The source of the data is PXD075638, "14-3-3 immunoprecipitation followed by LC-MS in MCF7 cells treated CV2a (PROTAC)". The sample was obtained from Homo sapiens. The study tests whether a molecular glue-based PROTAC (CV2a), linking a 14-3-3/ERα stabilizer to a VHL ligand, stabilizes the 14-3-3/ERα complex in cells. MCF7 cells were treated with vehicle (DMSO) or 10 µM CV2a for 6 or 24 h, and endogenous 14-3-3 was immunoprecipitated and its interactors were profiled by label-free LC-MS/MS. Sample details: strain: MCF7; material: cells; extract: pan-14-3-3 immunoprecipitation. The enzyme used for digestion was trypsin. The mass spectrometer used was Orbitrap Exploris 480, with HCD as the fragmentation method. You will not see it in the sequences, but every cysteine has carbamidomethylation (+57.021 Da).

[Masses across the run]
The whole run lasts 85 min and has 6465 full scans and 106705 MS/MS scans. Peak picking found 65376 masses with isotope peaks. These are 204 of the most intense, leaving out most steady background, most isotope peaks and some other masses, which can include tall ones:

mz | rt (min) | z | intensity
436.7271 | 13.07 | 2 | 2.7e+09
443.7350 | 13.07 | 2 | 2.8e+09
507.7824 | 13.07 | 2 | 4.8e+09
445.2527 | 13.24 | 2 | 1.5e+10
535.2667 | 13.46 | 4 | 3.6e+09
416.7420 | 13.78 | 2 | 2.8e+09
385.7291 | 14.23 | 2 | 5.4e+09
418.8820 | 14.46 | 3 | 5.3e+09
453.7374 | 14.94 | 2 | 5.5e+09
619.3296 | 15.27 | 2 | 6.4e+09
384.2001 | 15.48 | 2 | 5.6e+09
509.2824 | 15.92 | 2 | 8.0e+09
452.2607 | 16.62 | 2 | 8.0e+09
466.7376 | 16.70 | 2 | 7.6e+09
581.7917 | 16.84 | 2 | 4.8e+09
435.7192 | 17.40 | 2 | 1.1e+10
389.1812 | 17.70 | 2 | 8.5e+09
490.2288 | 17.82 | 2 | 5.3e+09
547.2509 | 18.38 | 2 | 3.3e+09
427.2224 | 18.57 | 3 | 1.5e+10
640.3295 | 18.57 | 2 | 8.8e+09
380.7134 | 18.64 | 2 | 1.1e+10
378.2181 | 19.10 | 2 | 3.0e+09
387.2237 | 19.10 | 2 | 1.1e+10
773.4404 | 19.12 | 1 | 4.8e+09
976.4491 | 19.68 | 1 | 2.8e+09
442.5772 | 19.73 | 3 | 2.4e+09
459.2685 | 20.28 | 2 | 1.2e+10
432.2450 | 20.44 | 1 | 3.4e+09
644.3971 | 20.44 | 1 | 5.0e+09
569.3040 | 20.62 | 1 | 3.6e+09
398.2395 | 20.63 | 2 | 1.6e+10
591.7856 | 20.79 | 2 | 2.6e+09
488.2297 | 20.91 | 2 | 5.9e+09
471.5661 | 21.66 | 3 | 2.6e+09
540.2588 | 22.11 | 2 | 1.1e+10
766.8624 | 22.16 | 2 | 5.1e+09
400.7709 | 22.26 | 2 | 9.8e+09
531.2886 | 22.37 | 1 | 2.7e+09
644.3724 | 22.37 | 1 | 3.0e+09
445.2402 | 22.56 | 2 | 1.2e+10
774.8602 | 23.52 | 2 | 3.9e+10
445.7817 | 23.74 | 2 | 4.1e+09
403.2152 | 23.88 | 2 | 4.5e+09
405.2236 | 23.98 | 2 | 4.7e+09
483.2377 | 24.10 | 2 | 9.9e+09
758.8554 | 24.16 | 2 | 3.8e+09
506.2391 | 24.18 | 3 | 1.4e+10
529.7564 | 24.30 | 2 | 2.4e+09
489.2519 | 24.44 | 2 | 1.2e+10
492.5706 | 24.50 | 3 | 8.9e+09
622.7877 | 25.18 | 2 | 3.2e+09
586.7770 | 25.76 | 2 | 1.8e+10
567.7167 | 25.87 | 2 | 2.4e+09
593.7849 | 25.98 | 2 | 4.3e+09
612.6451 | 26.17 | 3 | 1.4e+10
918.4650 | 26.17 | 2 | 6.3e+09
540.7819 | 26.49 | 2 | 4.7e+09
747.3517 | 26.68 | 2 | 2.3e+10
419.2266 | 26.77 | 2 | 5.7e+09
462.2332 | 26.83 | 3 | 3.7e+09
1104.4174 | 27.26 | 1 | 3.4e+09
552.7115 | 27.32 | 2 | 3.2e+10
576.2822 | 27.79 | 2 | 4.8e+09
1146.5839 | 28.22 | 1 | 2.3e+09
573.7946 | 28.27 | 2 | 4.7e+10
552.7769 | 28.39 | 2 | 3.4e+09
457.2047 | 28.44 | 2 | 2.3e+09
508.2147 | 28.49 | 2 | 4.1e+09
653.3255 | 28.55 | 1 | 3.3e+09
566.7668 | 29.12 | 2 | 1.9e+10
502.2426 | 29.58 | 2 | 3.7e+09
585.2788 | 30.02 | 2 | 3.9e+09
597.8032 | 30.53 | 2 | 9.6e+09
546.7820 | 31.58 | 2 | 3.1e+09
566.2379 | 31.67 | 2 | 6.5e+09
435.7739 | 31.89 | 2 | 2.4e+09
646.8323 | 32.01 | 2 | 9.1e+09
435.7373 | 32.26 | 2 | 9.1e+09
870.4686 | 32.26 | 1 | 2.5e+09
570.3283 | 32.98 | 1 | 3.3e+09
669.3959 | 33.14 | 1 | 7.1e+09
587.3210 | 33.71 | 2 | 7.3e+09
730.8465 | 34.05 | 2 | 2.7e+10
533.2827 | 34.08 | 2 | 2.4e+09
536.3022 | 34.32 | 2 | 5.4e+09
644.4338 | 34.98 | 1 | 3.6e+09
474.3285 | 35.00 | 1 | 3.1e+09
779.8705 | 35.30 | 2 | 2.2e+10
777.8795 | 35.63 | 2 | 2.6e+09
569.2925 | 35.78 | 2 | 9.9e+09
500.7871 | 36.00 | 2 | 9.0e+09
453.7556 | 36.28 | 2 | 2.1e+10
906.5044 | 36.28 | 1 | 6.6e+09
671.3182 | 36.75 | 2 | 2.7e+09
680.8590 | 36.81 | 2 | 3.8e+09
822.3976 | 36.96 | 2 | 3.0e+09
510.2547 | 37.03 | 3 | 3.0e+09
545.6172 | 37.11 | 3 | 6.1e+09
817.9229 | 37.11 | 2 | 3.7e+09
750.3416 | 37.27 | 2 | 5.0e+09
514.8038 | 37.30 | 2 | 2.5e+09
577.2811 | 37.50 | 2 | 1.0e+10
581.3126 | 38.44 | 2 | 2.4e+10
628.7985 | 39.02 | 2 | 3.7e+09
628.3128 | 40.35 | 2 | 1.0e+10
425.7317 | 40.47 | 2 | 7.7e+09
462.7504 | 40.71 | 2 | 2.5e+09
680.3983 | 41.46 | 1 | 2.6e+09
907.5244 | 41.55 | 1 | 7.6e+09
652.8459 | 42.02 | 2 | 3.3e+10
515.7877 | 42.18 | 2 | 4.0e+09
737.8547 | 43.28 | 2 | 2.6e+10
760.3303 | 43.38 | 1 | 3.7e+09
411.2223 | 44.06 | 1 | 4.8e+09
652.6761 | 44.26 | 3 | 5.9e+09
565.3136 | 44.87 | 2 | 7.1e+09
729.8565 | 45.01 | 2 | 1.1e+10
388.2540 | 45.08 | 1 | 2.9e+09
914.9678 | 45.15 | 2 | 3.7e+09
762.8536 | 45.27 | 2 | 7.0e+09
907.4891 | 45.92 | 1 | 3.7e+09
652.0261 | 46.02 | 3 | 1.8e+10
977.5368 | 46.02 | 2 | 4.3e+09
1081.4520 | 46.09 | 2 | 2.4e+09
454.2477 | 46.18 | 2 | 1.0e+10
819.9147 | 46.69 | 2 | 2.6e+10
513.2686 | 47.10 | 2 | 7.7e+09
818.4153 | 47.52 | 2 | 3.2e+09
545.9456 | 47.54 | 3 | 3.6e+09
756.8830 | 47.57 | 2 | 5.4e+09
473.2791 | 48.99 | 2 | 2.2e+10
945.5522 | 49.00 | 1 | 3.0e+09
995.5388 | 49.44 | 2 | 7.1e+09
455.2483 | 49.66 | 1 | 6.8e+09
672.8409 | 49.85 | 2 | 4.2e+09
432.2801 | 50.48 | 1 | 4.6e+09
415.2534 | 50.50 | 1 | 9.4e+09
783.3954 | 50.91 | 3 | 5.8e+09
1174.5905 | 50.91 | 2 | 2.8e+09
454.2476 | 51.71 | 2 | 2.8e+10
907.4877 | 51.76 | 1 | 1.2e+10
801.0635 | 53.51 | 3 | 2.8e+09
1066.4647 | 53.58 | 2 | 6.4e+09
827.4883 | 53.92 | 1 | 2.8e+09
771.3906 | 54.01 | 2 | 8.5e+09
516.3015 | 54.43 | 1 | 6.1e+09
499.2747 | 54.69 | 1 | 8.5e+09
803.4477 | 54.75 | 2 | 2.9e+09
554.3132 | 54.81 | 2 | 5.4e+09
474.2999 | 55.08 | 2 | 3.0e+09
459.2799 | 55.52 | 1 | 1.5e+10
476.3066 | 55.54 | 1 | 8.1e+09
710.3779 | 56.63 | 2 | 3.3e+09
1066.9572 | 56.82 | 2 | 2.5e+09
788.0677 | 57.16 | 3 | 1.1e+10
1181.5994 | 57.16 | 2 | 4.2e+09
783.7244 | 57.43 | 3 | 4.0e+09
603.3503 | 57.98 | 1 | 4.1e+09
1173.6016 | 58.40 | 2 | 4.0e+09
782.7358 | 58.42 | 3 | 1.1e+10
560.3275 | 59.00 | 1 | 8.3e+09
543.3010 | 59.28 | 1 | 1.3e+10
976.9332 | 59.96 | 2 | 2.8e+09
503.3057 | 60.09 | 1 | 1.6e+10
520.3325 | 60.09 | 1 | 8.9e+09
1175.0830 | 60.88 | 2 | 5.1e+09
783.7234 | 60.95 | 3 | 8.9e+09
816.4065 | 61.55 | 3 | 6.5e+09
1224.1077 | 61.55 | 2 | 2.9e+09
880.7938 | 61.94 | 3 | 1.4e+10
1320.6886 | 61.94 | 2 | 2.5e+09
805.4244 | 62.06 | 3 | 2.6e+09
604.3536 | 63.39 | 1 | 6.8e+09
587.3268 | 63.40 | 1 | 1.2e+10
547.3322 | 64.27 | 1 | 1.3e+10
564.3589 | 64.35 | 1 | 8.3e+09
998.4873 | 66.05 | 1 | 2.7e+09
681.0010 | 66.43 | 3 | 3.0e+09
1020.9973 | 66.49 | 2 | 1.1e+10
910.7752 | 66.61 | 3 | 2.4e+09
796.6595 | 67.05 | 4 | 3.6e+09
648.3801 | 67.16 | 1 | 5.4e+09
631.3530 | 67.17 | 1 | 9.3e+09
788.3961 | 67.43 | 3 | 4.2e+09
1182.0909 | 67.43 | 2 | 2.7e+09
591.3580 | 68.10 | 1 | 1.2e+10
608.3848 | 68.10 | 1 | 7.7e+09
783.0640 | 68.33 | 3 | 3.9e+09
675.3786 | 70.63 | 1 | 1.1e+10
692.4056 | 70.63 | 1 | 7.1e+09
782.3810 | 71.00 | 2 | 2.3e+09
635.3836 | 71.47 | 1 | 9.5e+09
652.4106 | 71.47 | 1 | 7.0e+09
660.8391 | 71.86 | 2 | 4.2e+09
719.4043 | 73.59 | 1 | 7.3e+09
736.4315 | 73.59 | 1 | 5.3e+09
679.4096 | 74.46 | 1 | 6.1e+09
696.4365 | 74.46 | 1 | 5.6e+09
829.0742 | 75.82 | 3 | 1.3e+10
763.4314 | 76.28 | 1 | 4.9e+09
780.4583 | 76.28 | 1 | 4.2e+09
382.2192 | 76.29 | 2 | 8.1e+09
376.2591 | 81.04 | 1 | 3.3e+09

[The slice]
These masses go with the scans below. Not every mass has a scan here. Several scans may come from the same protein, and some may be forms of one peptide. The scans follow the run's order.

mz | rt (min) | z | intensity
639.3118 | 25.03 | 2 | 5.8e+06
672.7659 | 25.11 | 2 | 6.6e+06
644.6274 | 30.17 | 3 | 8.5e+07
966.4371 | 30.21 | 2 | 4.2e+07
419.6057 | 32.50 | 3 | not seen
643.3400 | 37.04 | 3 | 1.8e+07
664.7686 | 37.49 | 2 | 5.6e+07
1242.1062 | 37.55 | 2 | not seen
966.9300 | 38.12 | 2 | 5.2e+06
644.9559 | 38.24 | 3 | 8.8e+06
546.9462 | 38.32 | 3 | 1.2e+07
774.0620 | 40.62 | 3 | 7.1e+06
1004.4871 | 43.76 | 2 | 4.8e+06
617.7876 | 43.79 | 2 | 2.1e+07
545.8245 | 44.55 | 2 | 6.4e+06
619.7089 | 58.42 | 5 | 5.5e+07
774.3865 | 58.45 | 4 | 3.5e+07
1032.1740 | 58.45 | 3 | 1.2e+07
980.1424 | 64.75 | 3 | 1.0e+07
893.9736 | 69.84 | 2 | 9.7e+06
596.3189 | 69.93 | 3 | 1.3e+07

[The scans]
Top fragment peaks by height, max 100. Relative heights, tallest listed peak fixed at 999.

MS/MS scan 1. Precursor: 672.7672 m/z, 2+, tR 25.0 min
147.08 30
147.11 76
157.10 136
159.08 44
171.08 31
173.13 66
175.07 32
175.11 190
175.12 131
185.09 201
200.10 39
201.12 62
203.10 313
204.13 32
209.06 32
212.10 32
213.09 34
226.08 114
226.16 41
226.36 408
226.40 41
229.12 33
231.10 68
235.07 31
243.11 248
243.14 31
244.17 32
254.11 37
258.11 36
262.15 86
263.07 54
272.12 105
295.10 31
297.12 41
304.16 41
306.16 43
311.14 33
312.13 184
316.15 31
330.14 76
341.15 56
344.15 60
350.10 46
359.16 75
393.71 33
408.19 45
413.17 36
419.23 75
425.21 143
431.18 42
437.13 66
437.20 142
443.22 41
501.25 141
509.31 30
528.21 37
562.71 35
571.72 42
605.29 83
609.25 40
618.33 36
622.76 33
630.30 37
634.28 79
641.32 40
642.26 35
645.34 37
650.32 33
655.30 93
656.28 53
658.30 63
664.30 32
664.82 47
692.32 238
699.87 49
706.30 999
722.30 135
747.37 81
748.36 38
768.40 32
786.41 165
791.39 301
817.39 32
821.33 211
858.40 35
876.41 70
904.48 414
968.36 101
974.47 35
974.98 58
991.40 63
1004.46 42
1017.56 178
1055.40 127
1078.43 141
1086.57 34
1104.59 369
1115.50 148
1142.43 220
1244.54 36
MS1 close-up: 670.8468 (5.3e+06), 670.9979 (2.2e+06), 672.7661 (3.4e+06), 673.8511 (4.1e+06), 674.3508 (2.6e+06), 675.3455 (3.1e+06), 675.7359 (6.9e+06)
Putative peptide: TTSSM[+15.9949]DPGDMMR [0.99]
Assigned peaks:
- 175.12: y1
- 306.16: y2
- 437.20: y3
- 609.25: y5
- 706.30: y6
- 821.33: y7
- 968.36: y8
- 1055.40: y9
- 528.21: y9(2+)
- 1142.43: y10
- 571.72: y10(2+)
- 203.10: b2
- 991.40: y9-CH4SO
- 1078.43: y10-CH4SO
- 562.71: y10-H2O(2+)
- 185.09: b2-H2O
- 272.12: b3-H2O
- 359.16: b4-H2O
- 175.11: a2
- 350.10: int(SM[+15.9949]D)
- 437.13: int(SSM[+15.9949]D)

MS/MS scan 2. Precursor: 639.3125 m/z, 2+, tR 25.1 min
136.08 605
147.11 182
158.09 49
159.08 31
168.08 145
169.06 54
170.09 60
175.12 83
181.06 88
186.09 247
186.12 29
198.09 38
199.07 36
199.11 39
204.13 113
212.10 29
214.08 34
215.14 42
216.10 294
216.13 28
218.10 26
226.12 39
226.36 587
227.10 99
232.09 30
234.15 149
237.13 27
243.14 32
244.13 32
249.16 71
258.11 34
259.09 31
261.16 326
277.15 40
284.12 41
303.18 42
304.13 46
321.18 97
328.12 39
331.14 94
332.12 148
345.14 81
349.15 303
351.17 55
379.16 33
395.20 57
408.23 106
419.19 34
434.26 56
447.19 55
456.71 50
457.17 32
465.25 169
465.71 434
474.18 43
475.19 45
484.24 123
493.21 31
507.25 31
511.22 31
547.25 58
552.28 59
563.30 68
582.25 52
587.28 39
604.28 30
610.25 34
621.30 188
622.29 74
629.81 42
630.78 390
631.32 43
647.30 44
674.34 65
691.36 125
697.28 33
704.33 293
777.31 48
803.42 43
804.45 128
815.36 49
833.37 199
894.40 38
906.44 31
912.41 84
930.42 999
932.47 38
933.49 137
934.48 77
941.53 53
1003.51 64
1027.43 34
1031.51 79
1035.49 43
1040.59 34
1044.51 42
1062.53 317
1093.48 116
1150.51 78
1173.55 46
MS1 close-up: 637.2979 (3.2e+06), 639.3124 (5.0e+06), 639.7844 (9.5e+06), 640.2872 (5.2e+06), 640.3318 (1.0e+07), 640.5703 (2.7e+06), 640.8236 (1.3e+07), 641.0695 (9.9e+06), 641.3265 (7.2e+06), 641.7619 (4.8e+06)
Putative peptide: SQEEIQESLSK [0.99]
Assigned peaks:
- 147.11: y1
- 234.15: y2
- 434.26: y4
- 563.30: y5
- 691.36: y6
- 804.45: y7
- 933.49: y8
- 1062.53: y9
- 216.10: b2
- 345.14: b3
- 474.18: b4
- 216.13: y2-H2O
- 674.34: y6-NH3
- 1044.51: y9-H2O
- 1173.55: y10-NH3
- 587.28: y10-NH3(2+)
- 198.09: b2-H2O
- 199.07: b2-NH3
- 328.12: b3-NH3

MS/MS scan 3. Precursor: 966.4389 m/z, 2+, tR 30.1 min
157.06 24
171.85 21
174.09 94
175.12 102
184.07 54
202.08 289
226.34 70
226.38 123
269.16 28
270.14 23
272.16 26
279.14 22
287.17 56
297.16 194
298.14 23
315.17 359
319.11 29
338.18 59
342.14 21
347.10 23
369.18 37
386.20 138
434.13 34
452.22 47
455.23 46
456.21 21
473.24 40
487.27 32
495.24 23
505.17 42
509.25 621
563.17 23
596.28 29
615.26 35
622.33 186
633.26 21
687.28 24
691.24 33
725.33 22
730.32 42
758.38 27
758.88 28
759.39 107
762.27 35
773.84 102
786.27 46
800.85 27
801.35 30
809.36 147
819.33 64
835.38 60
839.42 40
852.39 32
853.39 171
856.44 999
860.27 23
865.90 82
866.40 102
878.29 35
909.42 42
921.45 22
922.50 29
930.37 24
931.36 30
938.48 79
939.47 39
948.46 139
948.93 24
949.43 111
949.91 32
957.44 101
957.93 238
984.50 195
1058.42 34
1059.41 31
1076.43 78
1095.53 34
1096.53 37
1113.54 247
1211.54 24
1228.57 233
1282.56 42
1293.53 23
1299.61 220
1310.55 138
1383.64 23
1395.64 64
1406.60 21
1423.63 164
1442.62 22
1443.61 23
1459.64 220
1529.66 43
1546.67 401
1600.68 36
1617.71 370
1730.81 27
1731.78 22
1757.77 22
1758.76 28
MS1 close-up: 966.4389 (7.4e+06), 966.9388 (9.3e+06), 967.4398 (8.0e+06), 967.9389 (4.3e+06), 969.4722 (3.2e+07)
Putative peptide: NSIASCADEQPHIGNYR [0.99]
Assigned peaks:
- 175.12: y1
- 338.18: y2
- 452.22: y3
- 509.25: y4
- 622.33: y5
- 759.39: y6
- 856.44: y7
- 984.50: y8
- 1113.54: y9
- 1228.57: y10
- 1299.61: y11
- 1459.64: y12
- 730.32: y12(2+)
- 1546.67: y13
- 773.84: y13(2+)
- 1617.71: y14
- 809.36: y14(2+)
- 1730.81: y15
- 865.90: y15(2+)
- 909.42: y16(2+)
- 202.08: b2
- 315.17: b3
- 386.20: b4
- 473.24: b5
- 633.26: b6
- 819.33: b8
- 1076.43: b10
- 1310.55: b12
- 1423.63: b13
- 839.42: y7-NH3
- 1095.53: y9-H2O
- 1096.53: y9-NH3
- 1211.54: y10-NH3
- 1442.62: y12-NH3
- 1529.66: y13-NH3
- 1600.68: y14-NH3
- 184.07: b2-H2O
- 297.16: b3-H2O
- 298.14: b3-NH3
- 369.18: b4-NH3
- 455.23: b5-H2O
- 456.21: b5-NH3
- 615.26: b6-H2O
- 687.28: b7-NH3
- 930.37: b9-H2O
- 1058.42: b10-H2O
- 1059.41: b10-NH3
- 1293.53: b12-NH3
- 1406.60: b13-NH3
- 174.09: a2
- 287.17: a3
- 1395.64: a13
- 957.44: prec-H2O(2+)
- 957.93: prec-NH3(2+)
- 272.16: int(SIA)
- 319.11: int(ASC)
- 347.10: int(CAD)
- 434.13: int(SCAD)
- 866.40: y15(2+) isotope

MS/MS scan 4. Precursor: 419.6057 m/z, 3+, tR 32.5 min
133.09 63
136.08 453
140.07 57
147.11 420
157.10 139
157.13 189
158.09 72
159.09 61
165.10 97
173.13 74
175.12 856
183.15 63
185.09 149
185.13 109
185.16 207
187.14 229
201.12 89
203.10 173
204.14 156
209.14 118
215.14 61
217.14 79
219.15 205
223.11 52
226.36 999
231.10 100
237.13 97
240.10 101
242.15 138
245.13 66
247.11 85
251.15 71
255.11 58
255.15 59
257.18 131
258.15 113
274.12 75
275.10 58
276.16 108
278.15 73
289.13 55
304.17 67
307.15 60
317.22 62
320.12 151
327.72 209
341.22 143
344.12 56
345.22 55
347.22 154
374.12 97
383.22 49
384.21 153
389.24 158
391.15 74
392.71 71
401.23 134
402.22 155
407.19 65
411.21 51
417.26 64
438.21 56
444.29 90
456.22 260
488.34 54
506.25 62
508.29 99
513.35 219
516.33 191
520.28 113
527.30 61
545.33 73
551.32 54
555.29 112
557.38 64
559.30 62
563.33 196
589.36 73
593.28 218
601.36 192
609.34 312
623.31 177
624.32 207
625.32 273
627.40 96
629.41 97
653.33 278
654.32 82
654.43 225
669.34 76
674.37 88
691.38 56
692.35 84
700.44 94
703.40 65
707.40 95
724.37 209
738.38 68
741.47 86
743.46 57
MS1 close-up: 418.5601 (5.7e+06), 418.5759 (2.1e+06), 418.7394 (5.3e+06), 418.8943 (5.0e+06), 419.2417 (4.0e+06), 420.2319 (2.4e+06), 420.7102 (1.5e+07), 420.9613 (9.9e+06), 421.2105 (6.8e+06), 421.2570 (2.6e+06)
Putative peptide: RFLVLNPIKR at M+1 [0.75]
Assigned peaks:
- 175.12: y1
- 513.35: y4
- 257.18: y4(2+)
- 627.40: y5
- 417.26: b3
- 516.33: b4
- 629.41: b5
- 743.46: b6
- 158.09: y1-NH3
- 488.34: a4

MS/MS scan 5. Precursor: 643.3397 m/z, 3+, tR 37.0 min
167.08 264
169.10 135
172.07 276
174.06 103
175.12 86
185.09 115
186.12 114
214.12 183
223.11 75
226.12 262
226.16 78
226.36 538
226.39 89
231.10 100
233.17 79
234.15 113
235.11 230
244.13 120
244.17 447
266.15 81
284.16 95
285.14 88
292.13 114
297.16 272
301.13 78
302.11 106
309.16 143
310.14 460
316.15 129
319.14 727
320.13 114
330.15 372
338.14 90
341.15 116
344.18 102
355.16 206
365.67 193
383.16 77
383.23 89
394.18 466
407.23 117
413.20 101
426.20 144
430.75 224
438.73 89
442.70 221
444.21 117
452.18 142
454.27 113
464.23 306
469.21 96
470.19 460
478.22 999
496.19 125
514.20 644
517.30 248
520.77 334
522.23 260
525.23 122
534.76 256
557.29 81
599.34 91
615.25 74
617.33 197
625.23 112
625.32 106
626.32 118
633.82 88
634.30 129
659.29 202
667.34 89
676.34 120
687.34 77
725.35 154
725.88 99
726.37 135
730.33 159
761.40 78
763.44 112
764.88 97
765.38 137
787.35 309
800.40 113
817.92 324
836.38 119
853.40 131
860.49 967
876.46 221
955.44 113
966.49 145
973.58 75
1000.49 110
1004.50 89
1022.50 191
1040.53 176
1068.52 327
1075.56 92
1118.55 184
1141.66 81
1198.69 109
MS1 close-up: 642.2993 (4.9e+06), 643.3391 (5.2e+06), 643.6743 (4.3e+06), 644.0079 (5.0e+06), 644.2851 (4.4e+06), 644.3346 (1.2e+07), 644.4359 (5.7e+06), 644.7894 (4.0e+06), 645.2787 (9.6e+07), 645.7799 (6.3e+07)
Putative peptide: RYSDHAGPAIPSVVAYPK [0.99]
Assigned peaks:
- 244.17: y2
- 407.23: y3
- 763.44: y7
- 860.49: y8
- 430.75: y8(2+)
- 973.58: y9
- 1141.66: y11
- 1198.69: y12
- 522.23: b4
- 659.29: b5
- 330.15: b5(2+)
- 730.33: b6
- 365.67: b6(2+)
- 787.35: b7
- 394.18: b7(2+)
- 442.70: b8(2+)
- 955.44: b9
- 478.22: b9(2+)
- 1068.52: b10
- 534.76: b10(2+)
- 676.34: b13(2+)
- 725.88: b14(2+)
- 761.40: b15(2+)
- 226.16: y2-H2O
- 469.21: b9-H2O(2+)
- 667.34: b13-H2O(2+)
- 1040.53: a10
- 226.12: int(AGP)
- 266.15: int(PSV-H2O)
- 284.16: int(PSV)
- 297.16: int(AGPA)
- 383.23: int(PSVV)
- 454.27: int(PSVVA)
- 617.33: int(PSVVAY)

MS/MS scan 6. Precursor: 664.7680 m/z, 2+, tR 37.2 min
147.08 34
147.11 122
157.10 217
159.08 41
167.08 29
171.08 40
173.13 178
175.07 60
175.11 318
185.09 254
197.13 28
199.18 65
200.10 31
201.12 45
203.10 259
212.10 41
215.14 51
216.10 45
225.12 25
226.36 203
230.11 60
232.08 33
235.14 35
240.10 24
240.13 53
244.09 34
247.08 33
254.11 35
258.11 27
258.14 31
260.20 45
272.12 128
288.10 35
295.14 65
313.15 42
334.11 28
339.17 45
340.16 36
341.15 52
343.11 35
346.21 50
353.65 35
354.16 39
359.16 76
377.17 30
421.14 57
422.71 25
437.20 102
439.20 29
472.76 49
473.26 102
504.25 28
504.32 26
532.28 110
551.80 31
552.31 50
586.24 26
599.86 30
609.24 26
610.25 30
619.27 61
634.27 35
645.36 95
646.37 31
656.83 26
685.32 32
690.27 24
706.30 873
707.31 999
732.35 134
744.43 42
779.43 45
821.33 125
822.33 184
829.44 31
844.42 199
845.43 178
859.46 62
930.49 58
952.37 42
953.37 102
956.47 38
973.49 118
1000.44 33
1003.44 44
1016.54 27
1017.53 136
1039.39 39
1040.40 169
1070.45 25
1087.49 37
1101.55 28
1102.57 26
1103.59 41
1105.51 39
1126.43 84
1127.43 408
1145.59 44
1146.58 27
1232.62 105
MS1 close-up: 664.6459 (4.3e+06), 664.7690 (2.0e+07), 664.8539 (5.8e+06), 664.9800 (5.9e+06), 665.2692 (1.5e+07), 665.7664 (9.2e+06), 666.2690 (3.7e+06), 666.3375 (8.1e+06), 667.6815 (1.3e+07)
Compared with scan 1, this peptide measures about 16.00 Da lighter. The peaks in common include scan 1's b2, y3, y5, y6 and y7. Moved by the same mass: scan 1's y8 to 952.37, y10 to 1126.43.
Putative peptide: TTSSMDPGDMMR [0.99]
Assigned peaks:
- 437.20: y3
- 609.24: y5
- 706.30: y6
- 353.65: y6(2+)
- 821.33: y7
- 952.37: y8
- 1126.43: y10
- 203.10: b2
- 377.17: b4
- 185.09: b2-H2O
- 272.12: b3-H2O
- 359.16: b4-H2O
- 175.11: a2
- 334.11: int(SMD)
- 421.14: int(SSMD)

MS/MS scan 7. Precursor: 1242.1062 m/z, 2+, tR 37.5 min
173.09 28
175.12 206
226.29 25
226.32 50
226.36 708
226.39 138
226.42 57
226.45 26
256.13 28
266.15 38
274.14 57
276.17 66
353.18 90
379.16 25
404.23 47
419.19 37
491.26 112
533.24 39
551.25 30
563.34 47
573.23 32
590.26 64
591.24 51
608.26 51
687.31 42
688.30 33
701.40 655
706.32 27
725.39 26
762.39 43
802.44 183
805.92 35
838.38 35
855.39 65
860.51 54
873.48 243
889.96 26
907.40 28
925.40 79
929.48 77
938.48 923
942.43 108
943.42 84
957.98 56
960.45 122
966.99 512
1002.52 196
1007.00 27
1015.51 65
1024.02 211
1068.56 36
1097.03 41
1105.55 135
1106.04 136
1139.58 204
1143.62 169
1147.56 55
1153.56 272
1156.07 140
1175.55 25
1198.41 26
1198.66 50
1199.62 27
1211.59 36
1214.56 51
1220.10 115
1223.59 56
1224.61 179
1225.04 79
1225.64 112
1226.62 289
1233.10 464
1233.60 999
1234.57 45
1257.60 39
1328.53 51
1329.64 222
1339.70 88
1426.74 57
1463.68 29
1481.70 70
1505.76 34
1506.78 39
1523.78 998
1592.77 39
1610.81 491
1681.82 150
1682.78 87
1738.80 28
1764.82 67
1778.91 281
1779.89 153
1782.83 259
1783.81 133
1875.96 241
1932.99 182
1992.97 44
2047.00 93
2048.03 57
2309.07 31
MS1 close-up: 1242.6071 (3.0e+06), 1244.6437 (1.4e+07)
Putative peptide: TATYNGPPASPSLSHEATPLSQTR [0.90]
Assigned peaks:
- 175.12: y1
- 276.17: y2
- 404.23: y3
- 491.26: y4
- 701.40: y6
- 802.44: y7
- 873.48: y8
- 1002.52: y9
- 1139.58: y10
- 1226.62: y11
- 1339.70: y12
- 1426.74: y13
- 1523.78: y14
- 762.39: y14(2+)
- 1610.81: y15
- 805.92: y15(2+)
- 1778.91: y17
- 889.96: y17(2+)
- 1875.96: y18
- 938.48: y18(2+)
- 1932.99: y19
- 966.99: y19(2+)
- 2047.00: y20
- 1024.02: y20(2+)
- 1105.55: y21(2+)
- 1156.07: y22(2+)
- 173.09: b2
- 274.14: b3
- 551.25: b5
- 608.26: b6
- 960.45: b10
- 1257.60: b13
- 1481.70: b15
- 1782.83: b18
- 1992.97: b20
- 1505.76: y14-H2O
- 1506.78: y14-NH3
- 929.48: y18-H2O(2+)
- 957.98: y19-H2O(2+)
- 1015.51: y20-NH3(2+)
- 1097.03: y21-NH3(2+)
- 1147.56: y22-NH3(2+)
- 256.13: b3-H2O
- 419.19: b4-H2O
- 533.24: b5-H2O
- 590.26: b6-H2O
- 591.24: b6-NH3
- 687.31: b7-H2O
- 688.30: b7-NH3
- 855.39: b9-H2O
- 942.43: b10-H2O
- 943.42: b10-NH3
- 1463.68: b15-H2O
- 1764.82: b18-H2O
- 1233.10: prec-H2O(2+)
- 1233.60: prec-NH3(2+)
- 266.15: int(PPA)
- 353.18: int(PPAS)
- 379.16: int(TYN)

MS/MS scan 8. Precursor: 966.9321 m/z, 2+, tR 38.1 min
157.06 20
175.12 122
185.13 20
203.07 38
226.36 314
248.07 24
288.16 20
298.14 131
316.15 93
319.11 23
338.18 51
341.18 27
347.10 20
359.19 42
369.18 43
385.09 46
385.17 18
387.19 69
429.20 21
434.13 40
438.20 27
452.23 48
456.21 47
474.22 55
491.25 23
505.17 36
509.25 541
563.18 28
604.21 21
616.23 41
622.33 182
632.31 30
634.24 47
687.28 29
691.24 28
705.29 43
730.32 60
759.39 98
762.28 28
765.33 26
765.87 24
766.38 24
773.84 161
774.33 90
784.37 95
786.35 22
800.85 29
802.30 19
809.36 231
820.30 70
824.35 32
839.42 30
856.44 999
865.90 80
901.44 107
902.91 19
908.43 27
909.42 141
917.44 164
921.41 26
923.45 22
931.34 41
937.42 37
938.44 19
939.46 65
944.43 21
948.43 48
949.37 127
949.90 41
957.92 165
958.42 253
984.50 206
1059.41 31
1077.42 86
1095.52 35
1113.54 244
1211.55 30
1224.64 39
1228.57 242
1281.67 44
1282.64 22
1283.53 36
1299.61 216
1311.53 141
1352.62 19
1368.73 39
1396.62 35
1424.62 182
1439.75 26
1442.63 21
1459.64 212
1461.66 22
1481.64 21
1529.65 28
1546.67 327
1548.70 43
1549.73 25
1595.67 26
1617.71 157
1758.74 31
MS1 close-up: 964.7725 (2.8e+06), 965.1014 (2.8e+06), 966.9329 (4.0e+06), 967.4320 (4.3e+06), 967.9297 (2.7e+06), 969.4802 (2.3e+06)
Compared with scan 3, the neutral mass is about 0.99 Da heavier. The peaks in common include that scan's y12, y12(2+), y13, y13(2+), y14, y14(2+), y15(2+) and y16(2+). Shifted by that mass: scan 3's b2 to 203.07, b3 to 316.15, b4 to 387.19, b5 to 474.22, b10 to 1077.42.
Putative peptide: N[+0.9840]SIASCADEQPHIGNYR [0.99]
Assigned peaks:
- 175.12: y1
- 338.18: y2
- 452.23: y3
- 509.25: y4
- 622.33: y5
- 759.39: y6
- 856.44: y7
- 984.50: y8
- 1113.54: y9
- 1228.57: y10
- 1299.61: y11
- 1459.64: y12
- 730.32: y12(2+)
- 1546.67: y13
- 773.84: y13(2+)
- 1617.71: y14
- 809.36: y14(2+)
- 865.90: y15(2+)
- 909.42: y16(2+)
- 203.07: b2
- 316.15: b3
- 387.19: b4
- 474.22: b5
- 705.29: b7
- 1077.42: b10
- 1311.53: b12
- 1424.62: b13
- 1481.64: b14
- 1595.67: b15
- 1758.74: b16
- 839.42: y7-NH3
- 1211.55: y10-NH3
- 1529.65: y13-NH3
- 765.33: y13-NH3(2+)
- 800.85: y14-NH3(2+)
- 298.14: b3-H2O
- 456.21: b5-H2O
- 687.28: b7-H2O
- 802.30: b8-H2O
- 931.34: b9-H2O
- 1059.41: b10-H2O
- 288.16: a3
- 359.19: a4
- 1283.53: a12
- 1396.62: a13
- 957.92: prec-H2O(2+)
- 958.42: prec-NH3(2+)
- 185.13: int(IA)
- 248.07: int(SC)
- 319.11: int(ASC)
- 347.10: int(CAD)
- 434.13: int(SCAD)

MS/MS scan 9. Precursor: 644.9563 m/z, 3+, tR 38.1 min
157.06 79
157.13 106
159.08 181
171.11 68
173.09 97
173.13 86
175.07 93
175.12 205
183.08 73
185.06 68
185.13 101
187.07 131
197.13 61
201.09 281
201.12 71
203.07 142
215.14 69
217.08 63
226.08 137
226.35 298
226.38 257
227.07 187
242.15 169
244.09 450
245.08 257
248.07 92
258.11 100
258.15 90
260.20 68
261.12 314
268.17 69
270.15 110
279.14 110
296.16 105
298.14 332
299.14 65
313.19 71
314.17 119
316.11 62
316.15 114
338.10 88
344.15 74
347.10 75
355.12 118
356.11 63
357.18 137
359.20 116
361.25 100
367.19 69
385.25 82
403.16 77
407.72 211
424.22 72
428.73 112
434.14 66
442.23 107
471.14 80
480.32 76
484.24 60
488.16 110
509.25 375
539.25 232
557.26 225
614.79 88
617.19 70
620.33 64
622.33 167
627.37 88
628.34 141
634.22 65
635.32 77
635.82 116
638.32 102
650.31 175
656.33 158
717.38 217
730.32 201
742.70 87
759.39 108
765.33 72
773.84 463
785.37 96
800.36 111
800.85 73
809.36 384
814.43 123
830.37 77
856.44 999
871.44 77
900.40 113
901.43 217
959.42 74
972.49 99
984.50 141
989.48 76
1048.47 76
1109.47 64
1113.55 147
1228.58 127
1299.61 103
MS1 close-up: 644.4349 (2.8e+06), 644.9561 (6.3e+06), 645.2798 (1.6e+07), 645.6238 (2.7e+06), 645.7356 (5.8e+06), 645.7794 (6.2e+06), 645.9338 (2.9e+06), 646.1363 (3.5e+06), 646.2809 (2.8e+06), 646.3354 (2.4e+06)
Same neutral mass as scan 8, at another charge and at about the same time. The peaks in common include that scan's y7, y8, y9, y10, y11, y12(2+), y13(2+) and y14(2+).
Putative peptide: N[+0.9840]SIASCADEQPHIGNYR [0.98]
Assigned peaks:
- 175.12: y1
- 509.25: y4
- 622.33: y5
- 759.39: y6
- 856.44: y7
- 428.73: y7(2+)
- 984.50: y8
- 1113.55: y9
- 1228.58: y10
- 614.79: y10(2+)
- 1299.61: y11
- 650.31: y11(2+)
- 730.32: y12(2+)
- 773.84: y13(2+)
- 809.36: y14(2+)
- 203.07: b2
- 316.15: b3
- 484.24: y8-NH3(2+)
- 765.33: y13-NH3(2+)
- 185.06: b2-H2O
- 298.14: b3-H2O
- 175.07: a2
- 316.11: int(ADE)
- 347.10: int(CAD)
- 359.20: int(SIAS)
- 434.14: int(SCAD)

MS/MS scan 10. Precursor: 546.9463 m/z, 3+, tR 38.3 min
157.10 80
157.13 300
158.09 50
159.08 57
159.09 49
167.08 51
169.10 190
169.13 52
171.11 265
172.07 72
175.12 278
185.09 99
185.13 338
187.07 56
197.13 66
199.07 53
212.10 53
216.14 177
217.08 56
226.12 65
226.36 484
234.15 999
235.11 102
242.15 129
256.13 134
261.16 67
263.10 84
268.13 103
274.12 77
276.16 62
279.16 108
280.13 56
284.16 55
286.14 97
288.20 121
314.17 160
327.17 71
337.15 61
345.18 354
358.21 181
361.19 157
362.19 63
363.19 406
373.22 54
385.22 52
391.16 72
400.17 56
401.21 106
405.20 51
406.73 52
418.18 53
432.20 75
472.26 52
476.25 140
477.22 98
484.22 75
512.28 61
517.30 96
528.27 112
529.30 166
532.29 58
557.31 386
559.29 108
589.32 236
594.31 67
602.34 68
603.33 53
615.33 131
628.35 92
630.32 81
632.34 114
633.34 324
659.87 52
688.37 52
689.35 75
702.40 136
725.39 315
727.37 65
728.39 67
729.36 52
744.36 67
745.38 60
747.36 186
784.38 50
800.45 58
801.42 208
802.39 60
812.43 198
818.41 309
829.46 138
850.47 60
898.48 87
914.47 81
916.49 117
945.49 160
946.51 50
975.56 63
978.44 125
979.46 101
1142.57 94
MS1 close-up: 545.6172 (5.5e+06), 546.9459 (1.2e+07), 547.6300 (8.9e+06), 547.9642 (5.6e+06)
Putative peptide: GIAPASPMLGNASNPNK [0.90]
Assigned peaks:
- 261.16: y2
- 358.21: y3
- 472.26: y4
- 559.29: y5
- 630.32: y6
- 744.36: y7
- 914.47: y9
- 1142.57: y11
- 171.11: b2
- 242.15: b3
Probably co-isolated: RIDFTPVSPAPSPTR, charge 3, m/z 547.63; its peaks: y1 175.12, y3 373.22, b3 385.22, b4 532.29, y5 557.31, y6 628.35, b5 633.34, y7 725.39, y8 812.43, b7 829.46, b8 916.49

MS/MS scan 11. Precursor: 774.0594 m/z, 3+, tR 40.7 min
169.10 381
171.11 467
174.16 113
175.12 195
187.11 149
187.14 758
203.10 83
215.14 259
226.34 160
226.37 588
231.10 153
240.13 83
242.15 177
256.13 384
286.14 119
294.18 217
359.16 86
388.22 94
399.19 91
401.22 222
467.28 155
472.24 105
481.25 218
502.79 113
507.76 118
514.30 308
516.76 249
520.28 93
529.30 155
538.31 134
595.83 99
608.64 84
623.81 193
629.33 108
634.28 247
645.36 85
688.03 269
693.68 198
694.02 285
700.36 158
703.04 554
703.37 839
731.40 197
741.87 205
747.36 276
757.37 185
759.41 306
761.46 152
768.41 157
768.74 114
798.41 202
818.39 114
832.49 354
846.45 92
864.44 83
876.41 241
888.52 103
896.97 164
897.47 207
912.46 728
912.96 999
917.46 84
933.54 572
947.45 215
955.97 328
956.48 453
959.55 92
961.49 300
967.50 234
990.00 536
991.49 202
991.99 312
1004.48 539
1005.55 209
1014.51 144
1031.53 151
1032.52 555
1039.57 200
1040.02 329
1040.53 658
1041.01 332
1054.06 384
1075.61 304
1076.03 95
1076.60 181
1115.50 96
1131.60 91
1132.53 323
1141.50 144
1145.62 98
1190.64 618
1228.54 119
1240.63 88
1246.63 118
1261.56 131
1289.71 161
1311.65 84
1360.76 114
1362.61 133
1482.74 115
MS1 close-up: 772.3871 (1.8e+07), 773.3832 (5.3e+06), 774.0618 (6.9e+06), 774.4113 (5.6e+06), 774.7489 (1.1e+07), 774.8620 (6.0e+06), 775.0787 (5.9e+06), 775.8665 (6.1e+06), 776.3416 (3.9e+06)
Against scan 10, the neutral mass is about 681.34 Da heavier. The peaks in common include scan 10's b2 and b3. Moved by the same mass: that scan's y3 to 1039.57 (y9 here), y5 to 1240.63 (y11 here).
Putative peptide: GIAPASPMLGNASNPNKADIPER [0.99]
Assigned peaks:
- 175.12: y1
- 401.22: y3
- 514.30: y4
- 629.33: y5
- 700.36: y6
- 1039.57: y9
- 520.28: y9(2+)
- 1240.63: y11
- 1482.74: y14
- 741.87: y14(2+)
- 798.41: y15(2+)
- 912.46: y17(2+)
- 955.97: y18(2+)
- 991.49: y19(2+)
- 1040.02: y20(2+)
- 693.68: y20(3+)
- 171.11: b2
- 242.15: b3
- 694.02: y20(3+) isotope
- 912.96: y17(2+) isotope
- 956.48: y18(2+) isotope
- 991.99: y19(2+) isotope
- 1040.53: y20(2+) isotope

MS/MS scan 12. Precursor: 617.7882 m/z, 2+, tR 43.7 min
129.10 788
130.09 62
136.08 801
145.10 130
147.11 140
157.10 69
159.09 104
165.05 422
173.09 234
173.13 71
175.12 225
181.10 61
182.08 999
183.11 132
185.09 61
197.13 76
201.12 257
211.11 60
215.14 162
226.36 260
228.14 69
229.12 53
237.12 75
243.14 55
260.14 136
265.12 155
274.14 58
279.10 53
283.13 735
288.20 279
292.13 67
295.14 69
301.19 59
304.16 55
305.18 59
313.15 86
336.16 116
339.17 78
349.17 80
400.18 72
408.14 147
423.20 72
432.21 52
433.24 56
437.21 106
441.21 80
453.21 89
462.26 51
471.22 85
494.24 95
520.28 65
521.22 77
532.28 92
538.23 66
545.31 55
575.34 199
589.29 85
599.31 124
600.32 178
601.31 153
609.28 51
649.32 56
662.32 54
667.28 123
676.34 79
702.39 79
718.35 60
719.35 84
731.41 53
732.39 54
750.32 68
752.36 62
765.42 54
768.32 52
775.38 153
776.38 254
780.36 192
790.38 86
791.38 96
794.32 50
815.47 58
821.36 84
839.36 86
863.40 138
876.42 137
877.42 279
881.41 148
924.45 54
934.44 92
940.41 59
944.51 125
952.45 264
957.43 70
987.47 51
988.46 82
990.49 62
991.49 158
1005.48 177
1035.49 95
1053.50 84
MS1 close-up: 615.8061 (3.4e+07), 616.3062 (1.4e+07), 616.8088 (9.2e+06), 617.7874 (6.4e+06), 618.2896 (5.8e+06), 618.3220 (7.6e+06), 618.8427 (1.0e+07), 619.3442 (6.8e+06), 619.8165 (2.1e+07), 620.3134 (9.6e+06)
Putative peptide: MKYDEITATY [0.99]
Assigned peaks:
- 182.08: y1
- 283.13: y2
- 260.14: b2
- 423.20: b3
- 538.23: b4
- 667.28: b5
- 780.36: b6
- 881.41: b7
- 441.21: b7(2+)
- 952.45: b8
- 1053.50: b9
- 265.12: y2-H2O
- 336.16: y3-H2O
- 437.21: y4-H2O
- 957.43: y8-H2O
- 863.40: b7-H2O
- 934.44: b8-H2O
- 1035.49: b9-H2O
- 752.36: a6
- 924.45: a8
- 609.28: prec-NH3(2+)
- 408.14: int(YDE)
- 136.08: imm Y

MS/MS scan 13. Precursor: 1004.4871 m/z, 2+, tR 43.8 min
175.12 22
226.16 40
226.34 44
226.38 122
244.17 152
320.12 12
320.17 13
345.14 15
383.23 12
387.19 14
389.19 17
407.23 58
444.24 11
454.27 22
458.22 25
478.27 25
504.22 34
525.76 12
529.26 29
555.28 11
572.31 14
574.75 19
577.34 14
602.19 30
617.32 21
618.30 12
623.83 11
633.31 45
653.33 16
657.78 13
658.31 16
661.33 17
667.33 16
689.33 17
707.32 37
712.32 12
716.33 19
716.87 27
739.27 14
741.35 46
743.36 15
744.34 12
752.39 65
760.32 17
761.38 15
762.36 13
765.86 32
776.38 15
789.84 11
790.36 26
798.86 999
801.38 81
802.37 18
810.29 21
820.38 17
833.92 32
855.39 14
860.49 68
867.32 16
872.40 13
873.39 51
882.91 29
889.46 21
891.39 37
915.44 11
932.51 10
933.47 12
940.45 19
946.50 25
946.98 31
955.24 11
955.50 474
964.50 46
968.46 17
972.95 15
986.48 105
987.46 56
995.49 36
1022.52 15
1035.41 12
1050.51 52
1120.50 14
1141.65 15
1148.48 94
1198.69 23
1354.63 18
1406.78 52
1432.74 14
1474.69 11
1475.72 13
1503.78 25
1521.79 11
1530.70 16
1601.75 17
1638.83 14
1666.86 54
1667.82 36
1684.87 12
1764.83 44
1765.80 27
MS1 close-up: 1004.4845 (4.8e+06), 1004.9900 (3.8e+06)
Against scan 5, this peptide measures about 79.96 Da heavier. Shared peaks include that scan's y2, y3, y8, y11 and y12. Shifted by that mass: that scan's b4 to 602.19, b5 to 739.27, b6 to 810.29, b7 to 867.32, b9 to 1035.41.
Putative peptide: RYS[+79.9663]DHAGPAIPSVVAYPK [0.99]
Assigned peaks:
- 244.17: y2
- 407.23: y3
- 478.27: y4
- 577.34: y5
- 860.49: y8
- 1141.65: y11
- 1198.69: y12
- 1406.78: y14
- 1521.79: y15
- 320.17: b2
- 602.19: b4
- 739.27: b5
- 810.29: b6
- 867.32: b7
- 1035.41: b9
- 1148.48: b10
- 574.75: b10(2+)
- 716.33: b13(2+)
- 1530.70: b14
- 765.86: b14(2+)
- 1601.75: b15
- 801.38: b15(2+)
- 1764.83: b16
- 882.91: b16(2+)
- 226.16: y2-H2O
- 389.19: b3-H3PO4
- 504.22: b4-H3PO4
- 712.32: b6-H3PO4
- 1050.51: b10-H3PO4
- 525.76: b10-H3PO4(2+)
- 657.78: b12-H2O(2+)
- 667.33: b13-H3PO4(2+)
- 707.32: b13-H2O(2+)
- 1432.74: b14-H3PO4
- 716.87: b14-H3PO4(2+)
- 1503.78: b15-H3PO4
- 752.39: b15-H3PO4(2+)
- 1666.86: b16-H3PO4
- 833.92: b16-H3PO4(2+)
- 1120.50: a10
- 955.50: prec-H3PO4(2+)
- 995.49: prec-H2O(2+)
- 383.23: int(PSVV)
- 454.27: int(PSVVA)

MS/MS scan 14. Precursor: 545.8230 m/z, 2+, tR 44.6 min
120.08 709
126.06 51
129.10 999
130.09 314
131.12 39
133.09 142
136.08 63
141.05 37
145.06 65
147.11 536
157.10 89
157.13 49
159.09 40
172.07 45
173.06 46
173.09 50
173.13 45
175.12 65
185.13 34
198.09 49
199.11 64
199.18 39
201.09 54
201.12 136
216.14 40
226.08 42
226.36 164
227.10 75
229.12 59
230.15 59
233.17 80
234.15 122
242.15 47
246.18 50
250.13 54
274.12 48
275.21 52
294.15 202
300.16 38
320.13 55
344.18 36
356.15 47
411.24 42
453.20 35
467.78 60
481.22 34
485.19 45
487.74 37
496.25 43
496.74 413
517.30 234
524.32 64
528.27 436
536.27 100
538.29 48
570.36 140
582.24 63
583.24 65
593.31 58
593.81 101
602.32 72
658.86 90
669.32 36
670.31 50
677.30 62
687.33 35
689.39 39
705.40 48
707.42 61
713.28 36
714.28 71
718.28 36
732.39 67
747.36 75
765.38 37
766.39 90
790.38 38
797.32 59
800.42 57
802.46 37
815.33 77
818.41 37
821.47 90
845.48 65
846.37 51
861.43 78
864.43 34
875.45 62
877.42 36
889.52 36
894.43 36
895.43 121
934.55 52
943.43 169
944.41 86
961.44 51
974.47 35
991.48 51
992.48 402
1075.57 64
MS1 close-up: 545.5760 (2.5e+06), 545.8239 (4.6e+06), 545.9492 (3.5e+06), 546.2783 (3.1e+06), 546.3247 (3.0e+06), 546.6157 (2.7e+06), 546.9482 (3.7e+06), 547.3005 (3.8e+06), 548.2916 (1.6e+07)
Putative peptide: [+43.0058]-ILNHPNIVK [0.90]
Assigned peaks:
- 147.11: y1
- 246.18: y2
- 570.36: y5
- 707.42: y6
- 821.47: y7
- 411.24: y7(2+)
- 934.55: y8
- 467.78: y8(2+)
- 157.10: b1
- 130.09: y1-NH3
- 129.10: a1

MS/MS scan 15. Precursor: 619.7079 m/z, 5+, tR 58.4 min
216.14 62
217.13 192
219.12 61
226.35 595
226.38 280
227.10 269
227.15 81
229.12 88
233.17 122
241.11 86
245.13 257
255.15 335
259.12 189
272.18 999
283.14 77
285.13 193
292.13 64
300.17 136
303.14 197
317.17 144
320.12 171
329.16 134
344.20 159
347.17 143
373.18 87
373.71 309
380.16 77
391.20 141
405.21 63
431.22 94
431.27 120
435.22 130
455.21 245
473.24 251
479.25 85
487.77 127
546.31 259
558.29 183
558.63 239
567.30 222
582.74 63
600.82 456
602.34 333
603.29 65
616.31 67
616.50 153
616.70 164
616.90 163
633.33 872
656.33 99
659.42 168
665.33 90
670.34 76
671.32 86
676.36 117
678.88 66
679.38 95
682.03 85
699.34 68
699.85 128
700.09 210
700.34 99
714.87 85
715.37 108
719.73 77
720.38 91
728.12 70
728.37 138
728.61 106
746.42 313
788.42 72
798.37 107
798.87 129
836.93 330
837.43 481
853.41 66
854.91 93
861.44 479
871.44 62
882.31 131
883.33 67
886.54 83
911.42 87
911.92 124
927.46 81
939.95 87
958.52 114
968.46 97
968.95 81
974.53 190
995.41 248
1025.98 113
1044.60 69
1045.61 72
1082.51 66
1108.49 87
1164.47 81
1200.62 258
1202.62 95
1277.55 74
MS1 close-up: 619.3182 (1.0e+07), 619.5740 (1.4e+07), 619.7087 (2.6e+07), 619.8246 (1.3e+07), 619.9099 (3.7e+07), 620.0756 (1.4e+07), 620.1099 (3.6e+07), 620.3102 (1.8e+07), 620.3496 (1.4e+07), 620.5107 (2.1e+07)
Putative peptide: WINAGHEEDELKPFVEPELDISDQKR [0.90]
Assigned peaks:
- 431.27: y3
- 216.14: y3(2+)
- 633.33: y5
- 317.17: y5(2+)
- 746.42: y6
- 373.71: y6(2+)
- 861.44: y7
- 431.22: y7(2+)
- 974.53: y8
- 487.77: y8(2+)
- 1200.62: y10
- 600.82: y10(2+)
- 665.33: y11(2+)
- 714.87: y12(2+)
- 836.93: y14(2+)
- 558.29: y14(3+)
- 300.17: b2
- 479.25: y8-NH3(2+)
- 656.33: y11-H2O(2+)
- 1164.47: b10-NH3
- 582.74: b10-NH3(2+)
- 1277.55: b11-NH3
- 272.18: a2
- 616.31: prec-NH3(5+)
- 344.20: int(PFV)
- 455.21: int(VEPE)
- 473.24: int(PFVE)
- 558.63: y14(3+) isotope
- 715.37: y12(2+) isotope
- 837.43: y14(2+) isotope

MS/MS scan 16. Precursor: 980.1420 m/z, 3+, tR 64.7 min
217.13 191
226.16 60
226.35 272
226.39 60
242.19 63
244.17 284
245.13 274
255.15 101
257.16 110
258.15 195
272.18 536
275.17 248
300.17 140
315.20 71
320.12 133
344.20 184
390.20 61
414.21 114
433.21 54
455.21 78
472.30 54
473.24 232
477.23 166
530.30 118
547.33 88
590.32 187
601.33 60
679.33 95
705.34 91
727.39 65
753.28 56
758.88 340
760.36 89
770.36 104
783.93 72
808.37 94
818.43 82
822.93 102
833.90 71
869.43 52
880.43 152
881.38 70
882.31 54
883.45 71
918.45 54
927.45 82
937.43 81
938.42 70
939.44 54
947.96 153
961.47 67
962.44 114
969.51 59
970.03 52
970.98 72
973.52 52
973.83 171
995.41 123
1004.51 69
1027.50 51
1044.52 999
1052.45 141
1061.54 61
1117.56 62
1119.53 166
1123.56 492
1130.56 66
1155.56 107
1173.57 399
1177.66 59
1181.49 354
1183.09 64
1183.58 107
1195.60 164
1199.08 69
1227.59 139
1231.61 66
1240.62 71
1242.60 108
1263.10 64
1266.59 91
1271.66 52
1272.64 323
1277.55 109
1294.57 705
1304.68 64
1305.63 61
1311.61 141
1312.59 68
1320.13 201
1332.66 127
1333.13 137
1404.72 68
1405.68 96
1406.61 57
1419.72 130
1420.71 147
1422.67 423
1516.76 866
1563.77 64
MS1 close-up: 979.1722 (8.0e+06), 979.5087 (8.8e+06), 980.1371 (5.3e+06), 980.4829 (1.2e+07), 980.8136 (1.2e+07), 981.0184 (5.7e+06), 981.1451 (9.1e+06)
Compared with scan 15, this peptide measures about 156.10 Da lighter. Recurring here: scan 15's b2. Moved by the same mass: scan 15's y3 to 275.17 (y2 here), y5 to 477.23 (y4 here), y6 to 590.32 (y5 here), y7 to 705.34 (y6 here), y8 to 818.43 (y7 here).
Putative peptide: WINAGHEEDELKPFVEPELDISDQK [0.99]
Assigned peaks:
- 275.17: y2
- 390.20: y3
- 477.23: y4
- 590.32: y5
- 705.34: y6
- 818.43: y7
- 1044.52: y9
- 1173.57: y10
- 1272.64: y11
- 1516.76: y13
- 758.88: y13(2+)
- 822.93: y14(2+)
- 1130.56: y19(2+)
- 1199.08: y20(2+)
- 1227.59: y21(2+)
- 1263.10: y22(2+)
- 1320.13: y23(2+)
- 880.43: y23(3+)
- 300.17: b2
- 414.21: b3
- 679.33: b6
- 808.37: b7
- 1052.45: b9
- 1181.49: b10
- 1294.57: b11
- 1422.67: b12
- 760.36: b13(2+)
- 833.90: b14(2+)
- 947.96: b16(2+)
- 257.16: y2-H2O
- 258.15: y2-NH3
- 1027.50: y9-NH3
- 1155.56: y10-H2O
- 1311.61: y23-NH3(2+)
- 1277.55: b11-NH3
- 939.44: b16-NH3(2+)
- 272.18: a2
- 1266.59: a11
- 217.13: int(PF-CO)
- 226.16: int(KP)
- 242.19: int(LK)
- 245.13: int(PF)
- 344.20: int(PFV)
- 455.21: int(VEPE)
- 473.24: int(PFVE)

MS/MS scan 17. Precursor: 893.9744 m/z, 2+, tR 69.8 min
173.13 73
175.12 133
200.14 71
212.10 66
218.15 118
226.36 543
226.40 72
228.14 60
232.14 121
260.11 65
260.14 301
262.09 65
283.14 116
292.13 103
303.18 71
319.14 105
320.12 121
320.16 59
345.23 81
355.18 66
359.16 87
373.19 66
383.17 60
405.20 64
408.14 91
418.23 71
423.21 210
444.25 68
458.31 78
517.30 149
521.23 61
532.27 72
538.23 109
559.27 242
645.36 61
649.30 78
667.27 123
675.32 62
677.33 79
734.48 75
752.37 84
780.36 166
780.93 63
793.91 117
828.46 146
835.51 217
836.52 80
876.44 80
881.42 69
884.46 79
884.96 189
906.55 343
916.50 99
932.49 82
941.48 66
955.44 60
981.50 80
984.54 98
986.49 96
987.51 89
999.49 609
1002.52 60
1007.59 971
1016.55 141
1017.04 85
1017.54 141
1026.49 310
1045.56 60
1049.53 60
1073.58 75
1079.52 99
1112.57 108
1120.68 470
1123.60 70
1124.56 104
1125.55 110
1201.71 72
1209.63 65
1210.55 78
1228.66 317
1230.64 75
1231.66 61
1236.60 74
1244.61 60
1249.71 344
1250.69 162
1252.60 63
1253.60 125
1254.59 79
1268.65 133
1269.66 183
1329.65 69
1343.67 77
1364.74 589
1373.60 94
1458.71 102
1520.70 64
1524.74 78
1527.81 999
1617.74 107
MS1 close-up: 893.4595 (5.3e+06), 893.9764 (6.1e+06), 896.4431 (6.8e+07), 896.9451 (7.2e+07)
Relative to scan 12, the neutral mass is about 552.37 Da heavier. Recurring here: scan 12's b2, b3, b4, b5, b6 and b7. Shifted by that mass: scan 12's y2 to 835.51 (y7 here).
Putative peptide: MKYDEITATYLLLGR [0.99]
Assigned peaks:
- 175.12: y1
- 232.14: y2
- 345.23: y3
- 458.31: y4
- 835.51: y7
- 906.55: y8
- 1007.59: y9
- 1120.68: y10
- 1249.71: y11
- 1364.74: y12
- 1527.81: y13
- 828.46: y14(2+)
- 260.14: b2
- 423.21: b3
- 538.23: b4
- 667.27: b5
- 780.36: b6
- 881.42: b7
- 1329.65: b11
- 752.37: a6
- 884.96: prec-H2O(2+)
- 408.14: int(YDE)
- 521.23: int(YDEI)

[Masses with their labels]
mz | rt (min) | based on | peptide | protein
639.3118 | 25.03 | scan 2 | SQEEIQESLSK | MARK3
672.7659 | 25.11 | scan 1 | TTSSM[+15.9949]DPGDMMR | MARK3
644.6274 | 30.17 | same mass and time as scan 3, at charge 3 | NSIASCADEQPHIGNYR | MARK3
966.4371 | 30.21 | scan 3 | NSIASCADEQPHIGNYR | MARK3
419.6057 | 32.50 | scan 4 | RFLVLNPIKR at M+1 (uncertain) | MARK3, if the peptide is right
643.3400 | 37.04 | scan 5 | RYSDHAGPAIPSVVAYPK | MARK3
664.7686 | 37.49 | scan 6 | TTSSMDPGDMMR | MARK3
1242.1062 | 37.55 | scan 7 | TATYNGPPASPSLSHEATPLSQTR | MARK3
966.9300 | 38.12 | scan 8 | N[+0.9840]SIASCADEQPHIGNYR | MARK3
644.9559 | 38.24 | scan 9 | N[+0.9840]SIASCADEQPHIGNYR | MARK3
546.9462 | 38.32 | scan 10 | GIAPASPMLGNASNPNK | MARK3
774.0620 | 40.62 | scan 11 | GIAPASPMLGNASNPNKADIPER | MARK3
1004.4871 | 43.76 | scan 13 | RYS[+79.9663]DHAGPAIPSVVAYPK | MARK3
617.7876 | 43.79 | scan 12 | MKYDEITATY | MARK3
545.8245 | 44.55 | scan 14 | [+43.0058]-ILNHPNIVK | MARK3 (or a close relative)
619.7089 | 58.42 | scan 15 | WINAGHEEDELKPFVEPELDISDQKR | MARK3
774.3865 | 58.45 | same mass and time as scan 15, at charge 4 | WINAGHEEDELKPFVEPELDISDQKR | MARK3
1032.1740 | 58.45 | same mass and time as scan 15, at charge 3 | WINAGHEEDELKPFVEPELDISDQKR | MARK3
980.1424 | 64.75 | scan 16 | WINAGHEEDELKPFVEPELDISDQK | MARK3
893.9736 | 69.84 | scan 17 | MKYDEITATYLLLGR | MARK3
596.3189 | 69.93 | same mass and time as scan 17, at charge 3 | MKYDEITATYLLLGR | MARK3

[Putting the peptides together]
- Scans 1, 2, 3, 5, 6, 7, 8, 9, 10, 11, 12, 13, 14, 15, 16 and 17: 12 peptides of MAP/microtubule affinity-regulating kinase 3 (MARK3, P27448). These scans cover residues 41-57, 109-117, 306-331, 341-366, 417-434, 464-486, 574-597 and 666-677 of its 753 residues. 1 of the peptides could also come from a close relative. Scan 4 may belong here too.